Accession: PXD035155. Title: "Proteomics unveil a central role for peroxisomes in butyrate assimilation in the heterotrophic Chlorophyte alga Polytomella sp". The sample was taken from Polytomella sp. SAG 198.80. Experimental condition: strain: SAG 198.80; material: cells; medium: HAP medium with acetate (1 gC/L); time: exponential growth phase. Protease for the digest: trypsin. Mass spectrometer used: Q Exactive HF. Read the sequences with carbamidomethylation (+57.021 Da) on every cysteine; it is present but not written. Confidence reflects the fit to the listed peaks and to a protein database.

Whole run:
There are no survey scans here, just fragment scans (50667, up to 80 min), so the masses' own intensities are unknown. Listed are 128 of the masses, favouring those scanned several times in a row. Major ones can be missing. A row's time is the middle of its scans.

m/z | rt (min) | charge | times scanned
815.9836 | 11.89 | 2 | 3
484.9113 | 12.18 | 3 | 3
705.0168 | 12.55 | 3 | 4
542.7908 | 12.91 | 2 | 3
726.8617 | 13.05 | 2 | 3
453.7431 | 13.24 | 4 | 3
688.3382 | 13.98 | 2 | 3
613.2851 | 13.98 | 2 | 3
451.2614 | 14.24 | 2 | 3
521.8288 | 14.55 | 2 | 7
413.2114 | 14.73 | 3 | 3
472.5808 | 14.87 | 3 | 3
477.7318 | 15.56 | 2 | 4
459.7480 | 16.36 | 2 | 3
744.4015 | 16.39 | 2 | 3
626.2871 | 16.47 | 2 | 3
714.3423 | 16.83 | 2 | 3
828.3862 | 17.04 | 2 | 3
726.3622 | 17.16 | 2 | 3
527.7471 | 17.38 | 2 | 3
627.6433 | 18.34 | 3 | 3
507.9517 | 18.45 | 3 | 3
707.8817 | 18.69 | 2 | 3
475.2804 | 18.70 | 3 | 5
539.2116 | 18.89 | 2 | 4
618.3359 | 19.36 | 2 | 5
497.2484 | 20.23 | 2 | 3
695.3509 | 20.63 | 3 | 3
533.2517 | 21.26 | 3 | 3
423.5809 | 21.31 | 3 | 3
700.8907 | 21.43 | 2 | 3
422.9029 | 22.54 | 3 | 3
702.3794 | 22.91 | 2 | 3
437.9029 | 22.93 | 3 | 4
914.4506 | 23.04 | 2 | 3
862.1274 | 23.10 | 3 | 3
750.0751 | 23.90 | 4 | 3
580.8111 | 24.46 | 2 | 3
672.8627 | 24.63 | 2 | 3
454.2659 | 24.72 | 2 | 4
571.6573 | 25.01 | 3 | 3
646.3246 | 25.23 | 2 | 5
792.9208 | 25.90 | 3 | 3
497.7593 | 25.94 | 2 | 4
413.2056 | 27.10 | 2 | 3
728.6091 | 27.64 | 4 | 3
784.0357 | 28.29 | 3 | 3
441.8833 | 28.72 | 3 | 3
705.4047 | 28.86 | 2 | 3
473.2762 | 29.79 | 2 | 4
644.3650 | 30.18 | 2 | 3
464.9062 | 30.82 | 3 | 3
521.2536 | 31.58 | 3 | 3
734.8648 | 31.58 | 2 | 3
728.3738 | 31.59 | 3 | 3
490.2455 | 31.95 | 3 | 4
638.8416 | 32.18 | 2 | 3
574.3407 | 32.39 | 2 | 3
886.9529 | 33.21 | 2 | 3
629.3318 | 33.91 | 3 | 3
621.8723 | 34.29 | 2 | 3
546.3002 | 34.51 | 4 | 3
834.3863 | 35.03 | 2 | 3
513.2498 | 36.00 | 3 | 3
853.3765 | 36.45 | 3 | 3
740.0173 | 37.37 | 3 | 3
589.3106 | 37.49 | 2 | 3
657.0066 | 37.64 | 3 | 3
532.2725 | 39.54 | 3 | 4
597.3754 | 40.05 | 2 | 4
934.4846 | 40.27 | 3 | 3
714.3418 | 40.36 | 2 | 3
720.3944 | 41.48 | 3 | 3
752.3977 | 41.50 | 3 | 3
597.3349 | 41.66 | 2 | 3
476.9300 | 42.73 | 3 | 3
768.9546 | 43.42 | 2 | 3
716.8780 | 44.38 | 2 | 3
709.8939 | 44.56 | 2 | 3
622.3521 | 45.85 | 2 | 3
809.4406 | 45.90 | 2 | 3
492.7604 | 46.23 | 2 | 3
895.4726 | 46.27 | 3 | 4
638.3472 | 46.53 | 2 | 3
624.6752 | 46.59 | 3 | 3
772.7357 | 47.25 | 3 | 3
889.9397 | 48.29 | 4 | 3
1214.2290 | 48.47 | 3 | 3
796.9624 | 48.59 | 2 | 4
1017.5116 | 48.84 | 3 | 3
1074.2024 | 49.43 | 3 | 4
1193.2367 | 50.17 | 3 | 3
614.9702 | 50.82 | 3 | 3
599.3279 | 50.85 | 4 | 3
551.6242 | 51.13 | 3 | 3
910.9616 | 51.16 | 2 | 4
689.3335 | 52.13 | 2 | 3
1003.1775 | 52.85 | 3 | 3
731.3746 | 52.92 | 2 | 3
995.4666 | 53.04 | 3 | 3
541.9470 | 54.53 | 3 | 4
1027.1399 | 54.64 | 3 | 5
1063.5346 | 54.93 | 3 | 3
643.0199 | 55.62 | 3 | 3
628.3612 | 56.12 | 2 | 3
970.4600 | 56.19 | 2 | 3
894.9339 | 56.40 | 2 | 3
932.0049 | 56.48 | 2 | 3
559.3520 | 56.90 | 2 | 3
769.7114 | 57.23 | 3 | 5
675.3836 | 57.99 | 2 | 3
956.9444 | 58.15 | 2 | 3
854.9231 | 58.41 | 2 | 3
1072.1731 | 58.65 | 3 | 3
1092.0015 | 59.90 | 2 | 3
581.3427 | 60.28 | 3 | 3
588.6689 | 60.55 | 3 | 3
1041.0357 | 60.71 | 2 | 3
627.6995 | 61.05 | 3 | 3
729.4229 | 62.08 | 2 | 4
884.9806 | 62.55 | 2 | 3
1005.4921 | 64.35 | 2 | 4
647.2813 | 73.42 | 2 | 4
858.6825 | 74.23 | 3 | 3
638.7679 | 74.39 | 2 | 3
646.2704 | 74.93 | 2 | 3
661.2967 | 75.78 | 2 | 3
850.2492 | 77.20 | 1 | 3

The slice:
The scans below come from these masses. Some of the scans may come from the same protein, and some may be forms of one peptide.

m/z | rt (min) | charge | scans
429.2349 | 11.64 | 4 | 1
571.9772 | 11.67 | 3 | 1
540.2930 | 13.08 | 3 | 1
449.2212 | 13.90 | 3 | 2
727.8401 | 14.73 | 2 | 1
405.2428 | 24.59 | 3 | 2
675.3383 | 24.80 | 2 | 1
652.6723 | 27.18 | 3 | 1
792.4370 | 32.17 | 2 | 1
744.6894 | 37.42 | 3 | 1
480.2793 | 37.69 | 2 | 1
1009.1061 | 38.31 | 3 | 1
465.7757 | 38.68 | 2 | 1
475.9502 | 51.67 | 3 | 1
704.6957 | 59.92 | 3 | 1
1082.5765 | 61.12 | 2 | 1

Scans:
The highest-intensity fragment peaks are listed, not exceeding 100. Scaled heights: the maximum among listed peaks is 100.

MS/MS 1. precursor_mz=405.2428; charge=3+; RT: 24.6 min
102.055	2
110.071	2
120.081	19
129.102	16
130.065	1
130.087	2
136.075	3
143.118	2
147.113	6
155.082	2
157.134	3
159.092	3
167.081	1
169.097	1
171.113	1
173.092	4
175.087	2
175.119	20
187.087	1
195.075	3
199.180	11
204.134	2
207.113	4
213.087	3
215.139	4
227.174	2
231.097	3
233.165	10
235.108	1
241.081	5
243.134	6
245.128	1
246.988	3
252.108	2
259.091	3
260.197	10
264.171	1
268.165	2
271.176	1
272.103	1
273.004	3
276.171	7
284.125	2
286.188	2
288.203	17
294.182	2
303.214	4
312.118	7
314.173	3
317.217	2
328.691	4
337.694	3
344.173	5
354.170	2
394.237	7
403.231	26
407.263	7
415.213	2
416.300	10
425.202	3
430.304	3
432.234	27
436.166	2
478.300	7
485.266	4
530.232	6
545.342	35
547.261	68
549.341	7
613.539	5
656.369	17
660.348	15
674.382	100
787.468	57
Likeliest peptide: ALEILELEKR
Conf.: 0.98
Ion assignments:
ion	m/z
y_1	175.119
y_2	303.214
y_4	545.342
y_5	674.382
y_5²⁺	337.694
y_6	787.468
y_6²⁺	394.237
b_3	314.173
y_2-NH3	286.188
y_4-H2O²⁺	264.171
y_5-H2O	656.369
y_5-H2O²⁺	328.691
a_2	157.134
int(IL-CO)	199.180
int(LE-CO)	215.139
int(IL)	227.174
int(LE)	243.134
immonium E	102.055

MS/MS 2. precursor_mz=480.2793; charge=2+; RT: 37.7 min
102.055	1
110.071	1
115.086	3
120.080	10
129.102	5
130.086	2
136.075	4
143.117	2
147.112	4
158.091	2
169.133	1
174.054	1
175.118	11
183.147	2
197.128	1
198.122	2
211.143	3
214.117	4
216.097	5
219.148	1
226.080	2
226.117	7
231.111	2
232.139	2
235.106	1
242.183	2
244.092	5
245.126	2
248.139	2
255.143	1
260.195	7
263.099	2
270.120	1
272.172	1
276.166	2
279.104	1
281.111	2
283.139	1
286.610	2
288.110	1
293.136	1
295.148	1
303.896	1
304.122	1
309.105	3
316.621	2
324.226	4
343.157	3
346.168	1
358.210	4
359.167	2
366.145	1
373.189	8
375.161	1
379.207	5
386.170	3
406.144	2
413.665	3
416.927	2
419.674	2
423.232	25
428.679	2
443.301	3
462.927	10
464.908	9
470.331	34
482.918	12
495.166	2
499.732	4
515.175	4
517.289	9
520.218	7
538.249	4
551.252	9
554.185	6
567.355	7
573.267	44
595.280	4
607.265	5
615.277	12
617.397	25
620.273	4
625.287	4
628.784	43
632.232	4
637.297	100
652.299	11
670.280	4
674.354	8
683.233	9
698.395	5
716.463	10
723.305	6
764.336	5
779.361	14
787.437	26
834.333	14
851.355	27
Likeliest peptide: NEVFPLLK
Conf.: 0.95
Ion assignments:
ion	m/z
y_1	147.112
y_2	260.195
y_4	470.331
y_5	617.397
y_6	716.463
b_2	244.092
b_3	343.157
y_1-H2O	129.102
y_1-NH3	130.086
y_2-H2O	242.183
b_2-H2O	226.080
a_2	216.097
immonium E	102.055
immonium F	120.080

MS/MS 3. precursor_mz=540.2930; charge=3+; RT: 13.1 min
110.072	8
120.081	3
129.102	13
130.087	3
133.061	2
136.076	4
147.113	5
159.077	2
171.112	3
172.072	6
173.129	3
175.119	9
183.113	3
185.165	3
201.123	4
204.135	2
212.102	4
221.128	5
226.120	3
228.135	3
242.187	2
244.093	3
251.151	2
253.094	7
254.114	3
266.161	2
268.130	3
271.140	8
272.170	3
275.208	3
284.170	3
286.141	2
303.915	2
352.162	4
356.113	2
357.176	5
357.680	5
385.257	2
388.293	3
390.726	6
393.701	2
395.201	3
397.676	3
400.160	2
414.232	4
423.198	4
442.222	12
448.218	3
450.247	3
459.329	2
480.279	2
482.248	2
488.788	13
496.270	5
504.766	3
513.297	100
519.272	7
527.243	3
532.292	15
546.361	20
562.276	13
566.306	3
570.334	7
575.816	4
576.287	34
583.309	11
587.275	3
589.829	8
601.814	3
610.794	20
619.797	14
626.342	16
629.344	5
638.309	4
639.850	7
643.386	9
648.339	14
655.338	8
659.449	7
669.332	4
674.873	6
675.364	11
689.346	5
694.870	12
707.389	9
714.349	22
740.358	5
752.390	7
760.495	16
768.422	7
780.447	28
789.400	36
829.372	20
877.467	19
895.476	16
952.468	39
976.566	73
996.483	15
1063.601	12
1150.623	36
Likeliest peptide: NGVPTSSPVHQQLVR
Conf.: 0.99
Ion assignments:
ion	m/z
y_1	175.119
y_5	643.386
y_6	780.447
y_6²⁺	390.726
y_8	976.566
y_8²⁺	488.788
y_9	1063.601
y_10	1150.623
y_10²⁺	575.816
y_11²⁺	626.342
y_12²⁺	674.873
y_12³⁺	450.247
b_2	172.072
b_3	271.140
b_8	740.358
y_8-NH3²⁺	480.279
b_3-NH3	254.114
int(PTS-H2O)	268.130
int(PTS)	286.141
immonium H	110.072

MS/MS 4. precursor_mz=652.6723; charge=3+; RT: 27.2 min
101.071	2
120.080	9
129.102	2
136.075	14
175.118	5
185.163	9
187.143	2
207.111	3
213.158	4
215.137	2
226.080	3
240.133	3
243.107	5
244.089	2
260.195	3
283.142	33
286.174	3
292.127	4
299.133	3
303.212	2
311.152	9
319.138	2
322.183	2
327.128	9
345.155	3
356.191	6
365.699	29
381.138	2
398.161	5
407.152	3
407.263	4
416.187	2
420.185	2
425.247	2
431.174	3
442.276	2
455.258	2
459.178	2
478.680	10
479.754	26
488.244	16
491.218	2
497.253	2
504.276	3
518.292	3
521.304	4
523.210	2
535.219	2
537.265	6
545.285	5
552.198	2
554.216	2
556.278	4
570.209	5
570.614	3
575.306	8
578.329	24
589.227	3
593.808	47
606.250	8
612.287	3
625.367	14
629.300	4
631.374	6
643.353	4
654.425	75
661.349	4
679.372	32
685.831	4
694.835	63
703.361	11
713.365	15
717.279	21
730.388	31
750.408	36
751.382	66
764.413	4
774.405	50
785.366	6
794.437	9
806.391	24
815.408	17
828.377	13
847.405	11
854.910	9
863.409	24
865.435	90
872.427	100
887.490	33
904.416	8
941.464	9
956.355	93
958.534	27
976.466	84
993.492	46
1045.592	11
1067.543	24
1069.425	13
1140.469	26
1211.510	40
Likeliest peptide: VINQLSDLDLDSPGASRR
Conf.: 0.99
Ion assignments:
ion	m/z
y_1	175.118
y_6	643.353
y_6²⁺	322.183
y_7	730.388
y_7²⁺	365.699
y_9²⁺	479.754
y_10²⁺	537.265
y_11²⁺	593.808
y_13²⁺	694.835
y_14²⁺	751.382
y_15²⁺	815.408
y_16²⁺	872.427
b_2	213.158
b_4	455.258
y_7-NH3	713.365
y_9-NH3	941.464
y_13-H2O²⁺	685.831
a_2	185.163
int(INQ)	356.191
int(SDLD)	431.174
immonium Q	101.071

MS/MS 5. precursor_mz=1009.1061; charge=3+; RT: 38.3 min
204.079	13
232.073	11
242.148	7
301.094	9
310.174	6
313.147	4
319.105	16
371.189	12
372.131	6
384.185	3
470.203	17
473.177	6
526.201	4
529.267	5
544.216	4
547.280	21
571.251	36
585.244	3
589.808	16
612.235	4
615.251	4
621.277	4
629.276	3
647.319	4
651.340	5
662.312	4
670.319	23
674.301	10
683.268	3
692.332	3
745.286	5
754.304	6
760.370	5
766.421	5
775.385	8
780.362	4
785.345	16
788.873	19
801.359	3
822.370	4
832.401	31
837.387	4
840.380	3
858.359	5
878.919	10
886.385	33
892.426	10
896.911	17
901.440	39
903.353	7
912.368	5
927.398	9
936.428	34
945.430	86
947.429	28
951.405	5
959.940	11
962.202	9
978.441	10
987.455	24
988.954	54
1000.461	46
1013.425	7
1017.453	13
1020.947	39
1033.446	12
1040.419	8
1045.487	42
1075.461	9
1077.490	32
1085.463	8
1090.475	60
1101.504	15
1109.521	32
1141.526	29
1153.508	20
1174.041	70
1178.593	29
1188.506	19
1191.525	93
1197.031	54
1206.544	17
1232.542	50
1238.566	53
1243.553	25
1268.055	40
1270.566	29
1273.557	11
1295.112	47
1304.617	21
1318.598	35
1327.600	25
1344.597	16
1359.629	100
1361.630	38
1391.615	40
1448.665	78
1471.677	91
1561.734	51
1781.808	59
Likeliest peptide: unassigned

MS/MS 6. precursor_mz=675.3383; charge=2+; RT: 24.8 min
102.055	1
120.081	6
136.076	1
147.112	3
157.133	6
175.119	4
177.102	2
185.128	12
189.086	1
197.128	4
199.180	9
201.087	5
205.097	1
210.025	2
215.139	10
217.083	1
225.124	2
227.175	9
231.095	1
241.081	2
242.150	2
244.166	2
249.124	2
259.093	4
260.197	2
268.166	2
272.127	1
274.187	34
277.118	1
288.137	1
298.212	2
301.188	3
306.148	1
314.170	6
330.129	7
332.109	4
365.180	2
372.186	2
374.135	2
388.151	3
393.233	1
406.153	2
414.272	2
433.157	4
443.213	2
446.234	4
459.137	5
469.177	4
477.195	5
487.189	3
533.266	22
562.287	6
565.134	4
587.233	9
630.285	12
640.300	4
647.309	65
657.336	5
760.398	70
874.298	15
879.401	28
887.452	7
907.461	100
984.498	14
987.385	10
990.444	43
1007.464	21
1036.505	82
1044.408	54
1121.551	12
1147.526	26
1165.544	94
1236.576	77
Likeliest peptide: IAEEFLNSGDVR
Conf.: 0.99
Ion assignments:
ion	m/z
y_1	175.119
y_2	274.187
y_4	446.234
y_5	533.266
y_6	647.309
y_7	760.398
y_8	907.461
y_9	1036.505
y_10	1165.544
y_11	1236.576
b_2	185.128
b_3	314.170
b_4	443.213
y_3-NH3	372.186
y_6-NH3	630.285
y_10-H2O	1147.526
a_2	157.133
int(AE)	201.087
int(EE-CO)	231.095
int(EE-H2O)	241.081
int(EF-CO)	249.124
int(EE)	259.093
int(EF)	277.118
int(AEE)	330.129
int(AEEF)	477.195
immonium E	102.055
immonium F	120.081

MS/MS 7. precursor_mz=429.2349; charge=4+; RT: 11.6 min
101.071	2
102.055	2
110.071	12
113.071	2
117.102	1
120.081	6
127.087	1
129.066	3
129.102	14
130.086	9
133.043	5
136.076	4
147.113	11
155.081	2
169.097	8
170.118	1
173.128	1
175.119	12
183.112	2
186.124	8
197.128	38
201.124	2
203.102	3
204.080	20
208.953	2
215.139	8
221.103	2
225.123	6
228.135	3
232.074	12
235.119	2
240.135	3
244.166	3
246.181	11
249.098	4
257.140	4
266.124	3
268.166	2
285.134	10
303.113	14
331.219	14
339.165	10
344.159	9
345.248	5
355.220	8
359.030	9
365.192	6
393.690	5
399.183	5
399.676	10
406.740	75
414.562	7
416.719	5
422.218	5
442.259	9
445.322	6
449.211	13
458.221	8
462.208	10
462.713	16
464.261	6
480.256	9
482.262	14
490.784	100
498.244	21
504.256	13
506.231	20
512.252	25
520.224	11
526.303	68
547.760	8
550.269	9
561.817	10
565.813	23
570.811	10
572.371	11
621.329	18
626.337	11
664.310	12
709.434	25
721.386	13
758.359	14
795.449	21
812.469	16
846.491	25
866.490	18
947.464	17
Likeliest peptide: ELNVQHFHHQVVVK
Conf.: 0.99
Ion assignments:
ion	m/z
y_1	147.113
y_2	246.181
y_3	345.248
y_3²⁺	173.128
y_5	572.371
y_6	709.434
y_6²⁺	355.220
y_7	846.491
y_9²⁺	565.813
y_1-H2O	129.102
y_1-NH3	130.086
y_10-NH3²⁺	621.329
b_2-H2O	225.123
b_3-H2O	339.165
a_1	102.055
a_2	215.139
immonium Q	101.071
immonium H	110.071
immonium F	120.081

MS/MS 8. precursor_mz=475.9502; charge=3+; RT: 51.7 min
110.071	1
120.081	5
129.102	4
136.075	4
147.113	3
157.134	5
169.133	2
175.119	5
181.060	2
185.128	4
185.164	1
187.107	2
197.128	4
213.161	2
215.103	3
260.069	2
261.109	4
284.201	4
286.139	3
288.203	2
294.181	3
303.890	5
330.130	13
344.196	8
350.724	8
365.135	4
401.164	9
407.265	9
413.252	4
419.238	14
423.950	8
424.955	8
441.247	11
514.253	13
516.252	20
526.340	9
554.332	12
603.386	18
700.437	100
Likeliest peptide: AIVDDVIPPVFIK
Conf.: 0.99
Ion assignments:
ion	m/z
y_1	147.113
y_3	407.265
y_5	603.386
y_6	700.437
y_6²⁺	350.724
b_2	185.128
b_5	514.253
y_1-H2O	129.102
a_2	157.134
int(PV-CO)	169.133
int(IV-CO)	185.164
int(VD-CO)	187.107
int(PV)	197.128
int(IV)	213.161
int(VD)	215.103
int(PPV)	294.181
int(VDD)	330.130
int(PVF)	344.196
int(PPVF)	441.247
int(PPVFI)	554.332
immonium F	120.081

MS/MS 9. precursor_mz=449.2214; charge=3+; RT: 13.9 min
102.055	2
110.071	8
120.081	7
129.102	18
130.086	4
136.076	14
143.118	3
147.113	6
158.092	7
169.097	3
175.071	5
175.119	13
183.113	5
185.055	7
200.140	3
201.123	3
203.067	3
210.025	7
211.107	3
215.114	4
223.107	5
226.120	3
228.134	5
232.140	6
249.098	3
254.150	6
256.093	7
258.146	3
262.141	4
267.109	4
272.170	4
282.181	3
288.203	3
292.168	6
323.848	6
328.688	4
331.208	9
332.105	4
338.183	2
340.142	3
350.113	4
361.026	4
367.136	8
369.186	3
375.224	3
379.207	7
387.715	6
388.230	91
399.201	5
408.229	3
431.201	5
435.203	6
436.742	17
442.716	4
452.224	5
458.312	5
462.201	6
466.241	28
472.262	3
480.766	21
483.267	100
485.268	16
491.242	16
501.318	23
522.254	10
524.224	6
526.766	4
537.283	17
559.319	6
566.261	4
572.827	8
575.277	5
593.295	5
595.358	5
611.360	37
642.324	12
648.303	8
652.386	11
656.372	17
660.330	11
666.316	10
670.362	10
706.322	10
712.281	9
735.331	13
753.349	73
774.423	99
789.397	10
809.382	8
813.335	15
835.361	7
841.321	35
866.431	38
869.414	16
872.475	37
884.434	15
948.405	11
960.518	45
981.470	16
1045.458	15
Likeliest peptide: LDNHISEASGFR
Conf.: 0.98
Ion assignments:
ion	m/z
y_1	175.119
y_3	379.207
y_4	466.241
y_5	537.283
y_6	666.316
y_7	753.349
y_8	866.431
b_5	593.295
b_7	809.382
y_1-NH3	158.092
y_6-H2O	648.303
y_7-H2O	735.331
b_2-H2O	211.107
b_4-H2O	462.201
a_2	201.123
immonium E	102.055
immonium H	110.071
immonium F	120.081

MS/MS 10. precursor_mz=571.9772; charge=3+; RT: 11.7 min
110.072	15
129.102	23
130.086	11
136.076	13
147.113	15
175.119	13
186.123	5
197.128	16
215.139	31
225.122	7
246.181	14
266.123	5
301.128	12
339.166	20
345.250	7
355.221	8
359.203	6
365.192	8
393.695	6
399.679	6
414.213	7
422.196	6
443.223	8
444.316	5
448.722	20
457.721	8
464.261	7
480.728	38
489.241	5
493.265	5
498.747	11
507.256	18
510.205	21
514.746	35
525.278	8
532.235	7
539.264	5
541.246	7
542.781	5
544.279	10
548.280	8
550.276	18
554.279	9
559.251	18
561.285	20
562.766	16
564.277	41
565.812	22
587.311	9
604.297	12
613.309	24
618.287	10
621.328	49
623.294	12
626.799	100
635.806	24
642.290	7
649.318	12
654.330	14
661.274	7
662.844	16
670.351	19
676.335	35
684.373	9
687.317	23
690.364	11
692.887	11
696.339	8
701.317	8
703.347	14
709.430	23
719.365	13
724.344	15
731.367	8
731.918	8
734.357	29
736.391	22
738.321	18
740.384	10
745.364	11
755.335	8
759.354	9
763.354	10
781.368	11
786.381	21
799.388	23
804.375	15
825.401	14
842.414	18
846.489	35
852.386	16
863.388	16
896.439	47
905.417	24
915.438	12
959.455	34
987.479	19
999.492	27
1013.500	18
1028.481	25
The same neutral mass as scan 7, in a different charge state and at about the same time. The peaks in common include scan 7's y_1, y_2, y_3, y_6, y_6²⁺, y_7 and y_9²⁺.
Likeliest peptide: ELNVQHFHHQVVVK
Conf.: 0.99
Ion assignments:
ion	m/z
y_1	147.113
y_2	246.181
y_3	345.250
y_4	444.316
y_6	709.430
y_6²⁺	355.221
y_7	846.489
y_9²⁺	565.812
y_12²⁺	736.391
b_10²⁺	635.806
y_1-H2O	129.102
y_1-NH3	130.086
y_10-NH3²⁺	621.328
b_2-H2O	225.122
b_3-H2O	339.166
b_6-H2O	703.347
b_8-H2O	987.479
b_9-H2O²⁺	562.766
b_10-H2O²⁺	626.799
b_11-H2O²⁺	676.335
a_2	215.139
int(VQH)	365.192
int(HFH)	422.196
int(HQVV)	464.261
int(HFHH)	559.251
immonium H	110.072

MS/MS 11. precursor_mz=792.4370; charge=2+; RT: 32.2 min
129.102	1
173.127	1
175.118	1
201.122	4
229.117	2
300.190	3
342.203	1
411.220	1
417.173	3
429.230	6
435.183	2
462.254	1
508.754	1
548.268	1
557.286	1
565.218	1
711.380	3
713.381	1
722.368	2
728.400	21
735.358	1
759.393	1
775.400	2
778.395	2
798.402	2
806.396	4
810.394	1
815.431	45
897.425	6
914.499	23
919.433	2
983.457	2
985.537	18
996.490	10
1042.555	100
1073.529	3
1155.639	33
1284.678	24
Likeliest peptide: SLVEIGAVSPSQLQR
Conf.: 0.99
Ion assignments:
ion	m/z
y_1	175.118
y_6	728.400
y_7	815.431
y_8	914.499
y_9	985.537
y_10	1042.555
y_11	1155.639
y_12	1284.678
b_2	201.122
b_3	300.190
b_4	429.230
y_6-NH3	711.380
y_7-NH3	798.402
b_4-H2O	411.220
a_2	173.127
int(VE)	229.117
int(LVE)	342.203

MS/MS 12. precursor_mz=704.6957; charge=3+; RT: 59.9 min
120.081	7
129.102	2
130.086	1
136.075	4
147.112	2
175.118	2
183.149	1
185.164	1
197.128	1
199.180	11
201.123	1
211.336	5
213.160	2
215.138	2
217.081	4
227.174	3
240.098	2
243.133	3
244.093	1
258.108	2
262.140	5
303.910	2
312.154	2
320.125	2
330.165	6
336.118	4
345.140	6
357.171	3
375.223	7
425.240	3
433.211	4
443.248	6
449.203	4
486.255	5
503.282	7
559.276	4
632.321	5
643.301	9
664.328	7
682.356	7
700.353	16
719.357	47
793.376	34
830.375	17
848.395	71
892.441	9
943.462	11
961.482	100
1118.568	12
Likeliest peptide: LISELYGDFILESEQIDK
Conf.: 0.99
Ion assignments:
ion	m/z
y_1	147.112
y_2	262.140
y_3	375.223
y_4	503.282
y_5	632.321
y_6	719.357
y_7	848.395
y_8	961.482
y_16²⁺	943.462
b_2	227.174
b_4	443.248
y_1-H2O	129.102
y_1-NH3	130.086
y_4-NH3	486.255
y_7-H2O	830.375
b_4-H2O	425.240
a_2	199.180
int(IS)	201.123
int(EL-CO)	215.138
int(SE)	217.081
int(EQ-H2O)	240.098
int(EL)	243.133
int(EQ)	258.108
int(ISE-H2O)	312.154
int(GDF)	320.125
int(ISE)	330.165
int(YGD)	336.118
int(SEQ)	345.140
int(LYGD)	449.203
immonium F	120.081
immonium Y	136.075

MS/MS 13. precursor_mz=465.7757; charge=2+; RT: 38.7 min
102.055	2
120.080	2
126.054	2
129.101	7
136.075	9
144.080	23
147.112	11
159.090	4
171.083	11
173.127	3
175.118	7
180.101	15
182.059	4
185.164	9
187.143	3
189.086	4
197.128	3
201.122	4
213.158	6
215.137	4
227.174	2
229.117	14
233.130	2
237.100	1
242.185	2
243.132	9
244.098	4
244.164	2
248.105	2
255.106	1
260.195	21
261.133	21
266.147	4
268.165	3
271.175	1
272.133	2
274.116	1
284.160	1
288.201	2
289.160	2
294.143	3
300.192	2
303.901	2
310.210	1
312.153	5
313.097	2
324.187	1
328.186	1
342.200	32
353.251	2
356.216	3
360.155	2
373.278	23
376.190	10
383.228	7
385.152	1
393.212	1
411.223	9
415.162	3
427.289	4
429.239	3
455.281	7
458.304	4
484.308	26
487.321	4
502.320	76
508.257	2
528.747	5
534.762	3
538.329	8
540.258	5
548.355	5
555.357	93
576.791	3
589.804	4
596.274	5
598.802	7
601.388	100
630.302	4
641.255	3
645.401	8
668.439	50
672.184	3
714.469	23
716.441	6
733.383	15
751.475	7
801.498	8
Likeliest peptide: ESLVELLK
Conf.: 0.99
Ion assignments:
ion	m/z
y_1	147.112
y_2	260.195
y_3	373.278
y_4	502.320
y_5	601.388
y_6	714.469
y_7	801.498
y_1-H2O	129.101
y_2-H2O	242.185
y_4-H2O	484.308
b_3-H2O	312.153
b_4-H2O	411.223
b_5-H2O	540.258
a_1	102.055
a_2	189.086
int(SLV)	300.192
int(LVE-H2O)	324.187
int(LVE)	342.200
int(ELL)	356.216
int(LVEL)	455.281

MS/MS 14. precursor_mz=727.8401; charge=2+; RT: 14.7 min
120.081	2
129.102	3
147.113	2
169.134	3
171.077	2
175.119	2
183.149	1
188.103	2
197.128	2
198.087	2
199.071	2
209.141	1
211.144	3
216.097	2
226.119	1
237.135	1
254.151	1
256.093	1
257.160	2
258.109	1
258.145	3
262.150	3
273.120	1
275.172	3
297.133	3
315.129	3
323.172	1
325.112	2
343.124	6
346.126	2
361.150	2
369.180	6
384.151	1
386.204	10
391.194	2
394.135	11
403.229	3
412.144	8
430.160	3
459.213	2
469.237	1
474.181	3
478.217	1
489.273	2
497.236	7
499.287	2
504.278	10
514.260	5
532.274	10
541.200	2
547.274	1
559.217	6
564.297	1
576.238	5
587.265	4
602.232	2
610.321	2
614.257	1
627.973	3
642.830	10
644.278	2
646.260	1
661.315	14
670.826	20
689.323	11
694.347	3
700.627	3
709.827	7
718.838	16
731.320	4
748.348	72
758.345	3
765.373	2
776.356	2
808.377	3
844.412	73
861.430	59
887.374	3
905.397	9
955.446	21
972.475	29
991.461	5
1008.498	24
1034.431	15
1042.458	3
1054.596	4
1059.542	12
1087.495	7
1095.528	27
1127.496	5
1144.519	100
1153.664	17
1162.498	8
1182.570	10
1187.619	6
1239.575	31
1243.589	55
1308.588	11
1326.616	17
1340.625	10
Likeliest peptide: QSGSSFLSEEQQK
Conf.: 0.99
Ion assignments:
ion	m/z
y_1	147.113
y_2	275.172
y_3	403.229
y_4	532.274
y_5	661.315
y_6	748.348
y_7	861.430
y_8	1008.498
y_9	1095.528
y_10	1182.570
y_11	1239.575
y_12	1326.616
b_2	216.097
b_3	273.120
y_1-H2O	129.102
y_2-H2O	257.160
y_2-NH3	258.145
y_3-NH3	386.204
y_4-H2O	514.260
y_6-NH3	731.320
y_7-NH3	844.412
b_2-H2O	198.087
b_2-NH3	199.071
b_3-NH3	256.093
b_4-NH3	343.124
b_5-NH3	430.160
b_6-H2O	576.238
b_7-H2O	689.323
b_8-H2O	776.356
b_9-H2O	905.397
b_10-H2O	1034.431
b_11-H2O	1162.498
a_2	188.103
p-H2O²⁺	718.838
int(EQ)	258.109
int(SEE)	346.126
int(SEEQ)	474.181
immonium F	120.081
Probable co-eluting peptide: IPVGDQPQDIESR, charge 2, m/z 727.37; its peaks: y_1 175.119, b_2 211.144, y_2 262.150, y_3 391.194, y_4 504.278, b_6 610.321, y_8 972.475, y_9 1087.495, y_10 1144.519, y_11 1243.589

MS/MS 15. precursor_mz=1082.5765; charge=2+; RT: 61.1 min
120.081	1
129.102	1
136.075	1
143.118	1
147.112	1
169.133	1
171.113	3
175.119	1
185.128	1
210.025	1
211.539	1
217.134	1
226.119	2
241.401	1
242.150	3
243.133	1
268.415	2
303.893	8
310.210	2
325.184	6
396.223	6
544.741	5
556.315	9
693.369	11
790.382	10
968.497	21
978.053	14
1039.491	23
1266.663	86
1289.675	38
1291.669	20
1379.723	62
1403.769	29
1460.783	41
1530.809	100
Likeliest peptide: AVATALEELGQLGFAHYFVK
Conf.: 0.90
Ion assignments:
ion	m/z
y_1	147.112
y_4	556.315
y_5	693.369
y_8	968.497
y_11	1266.663
b_2	171.113
b_3	242.150
y_1-H2O	129.102
b_4-H2O	325.184
b_5-H2O	396.223
a_2	143.118
int(AL)	185.128
int(LE)	243.133
immonium F	120.081
immonium Y	136.075

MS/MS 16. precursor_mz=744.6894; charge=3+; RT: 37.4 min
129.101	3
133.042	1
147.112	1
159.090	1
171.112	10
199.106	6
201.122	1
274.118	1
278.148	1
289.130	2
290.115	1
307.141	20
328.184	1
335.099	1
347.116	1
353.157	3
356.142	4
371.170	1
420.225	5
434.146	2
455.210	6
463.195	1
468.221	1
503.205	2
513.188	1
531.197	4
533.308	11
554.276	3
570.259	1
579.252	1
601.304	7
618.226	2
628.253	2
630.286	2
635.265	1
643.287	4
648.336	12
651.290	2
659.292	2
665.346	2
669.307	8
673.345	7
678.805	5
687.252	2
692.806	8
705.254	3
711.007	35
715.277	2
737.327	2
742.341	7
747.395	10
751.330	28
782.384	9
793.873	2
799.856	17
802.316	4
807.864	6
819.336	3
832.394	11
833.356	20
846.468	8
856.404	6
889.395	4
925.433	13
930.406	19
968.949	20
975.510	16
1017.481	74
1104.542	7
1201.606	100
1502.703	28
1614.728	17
Likeliest peptide: unknown

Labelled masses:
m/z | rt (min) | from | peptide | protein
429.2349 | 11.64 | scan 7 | ELNVQHFHHQVVVK | MI domain-containing protein (A0A7S0VHJ9)
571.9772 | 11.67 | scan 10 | ELNVQHFHHQVVVK | MI domain-containing protein (A0A7S0VHJ9)
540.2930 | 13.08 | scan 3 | NGVPTSSPVHQQLVR | MI domain-containing protein (A0A7S0VHJ9)
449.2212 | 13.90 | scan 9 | LDNHISEASGFR | MI domain-containing protein (A0A7S0VHJ9)
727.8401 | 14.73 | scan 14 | QSGSSFLSEEQQK | MI domain-containing protein (A0A7S0VHJ9)
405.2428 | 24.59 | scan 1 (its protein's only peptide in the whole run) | ALEILELEKR | Uncharacterized protein (A0A7S0V2L8) (rests on one peptide)
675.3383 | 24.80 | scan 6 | IAEEFLNSGDVR | MI domain-containing protein (A0A7S0VHJ9)
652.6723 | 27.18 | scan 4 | VINQLSDLDLDSPGASRR | MI domain-containing protein (A0A7S0VHJ9)
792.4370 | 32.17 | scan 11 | SLVEIGAVSPSQLQR | MI domain-containing protein (A0A7S0VHJ9)
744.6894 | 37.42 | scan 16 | unlabelled | -
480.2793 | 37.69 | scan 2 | NEVFPLLK | MI domain-containing protein (A0A7S0VHJ9)
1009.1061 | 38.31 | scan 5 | unlabelled | -
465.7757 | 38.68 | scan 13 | ESLVELLK | MI domain-containing protein (A0A7S0VHJ9)
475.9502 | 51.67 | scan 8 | AIVDDVIPPVFIK | MI domain-containing protein (A0A7S0VHJ9)
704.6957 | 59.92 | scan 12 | LISELYGDFILESEQIDK | MI domain-containing protein (A0A7S0VHJ9)
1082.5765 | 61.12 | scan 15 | AVATALEELGQLGFAHYFVK | MI domain-containing protein (A0A7S0VHJ9)

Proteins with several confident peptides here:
- Scans 2, 3, 4, 6, 7, 8, 9, 10, 11, 12, 13, 14 and 15: 12 peptides of MI domain-containing protein (PPAR00522_LOCUS18291, A0A7S0VHJ9, Polytomella parva). These scans cover residues 4-16, 35-46, 114-145, 165-182, 212-239, 317-339, 344-361, 364-371 and 657-670 of its 873 residues.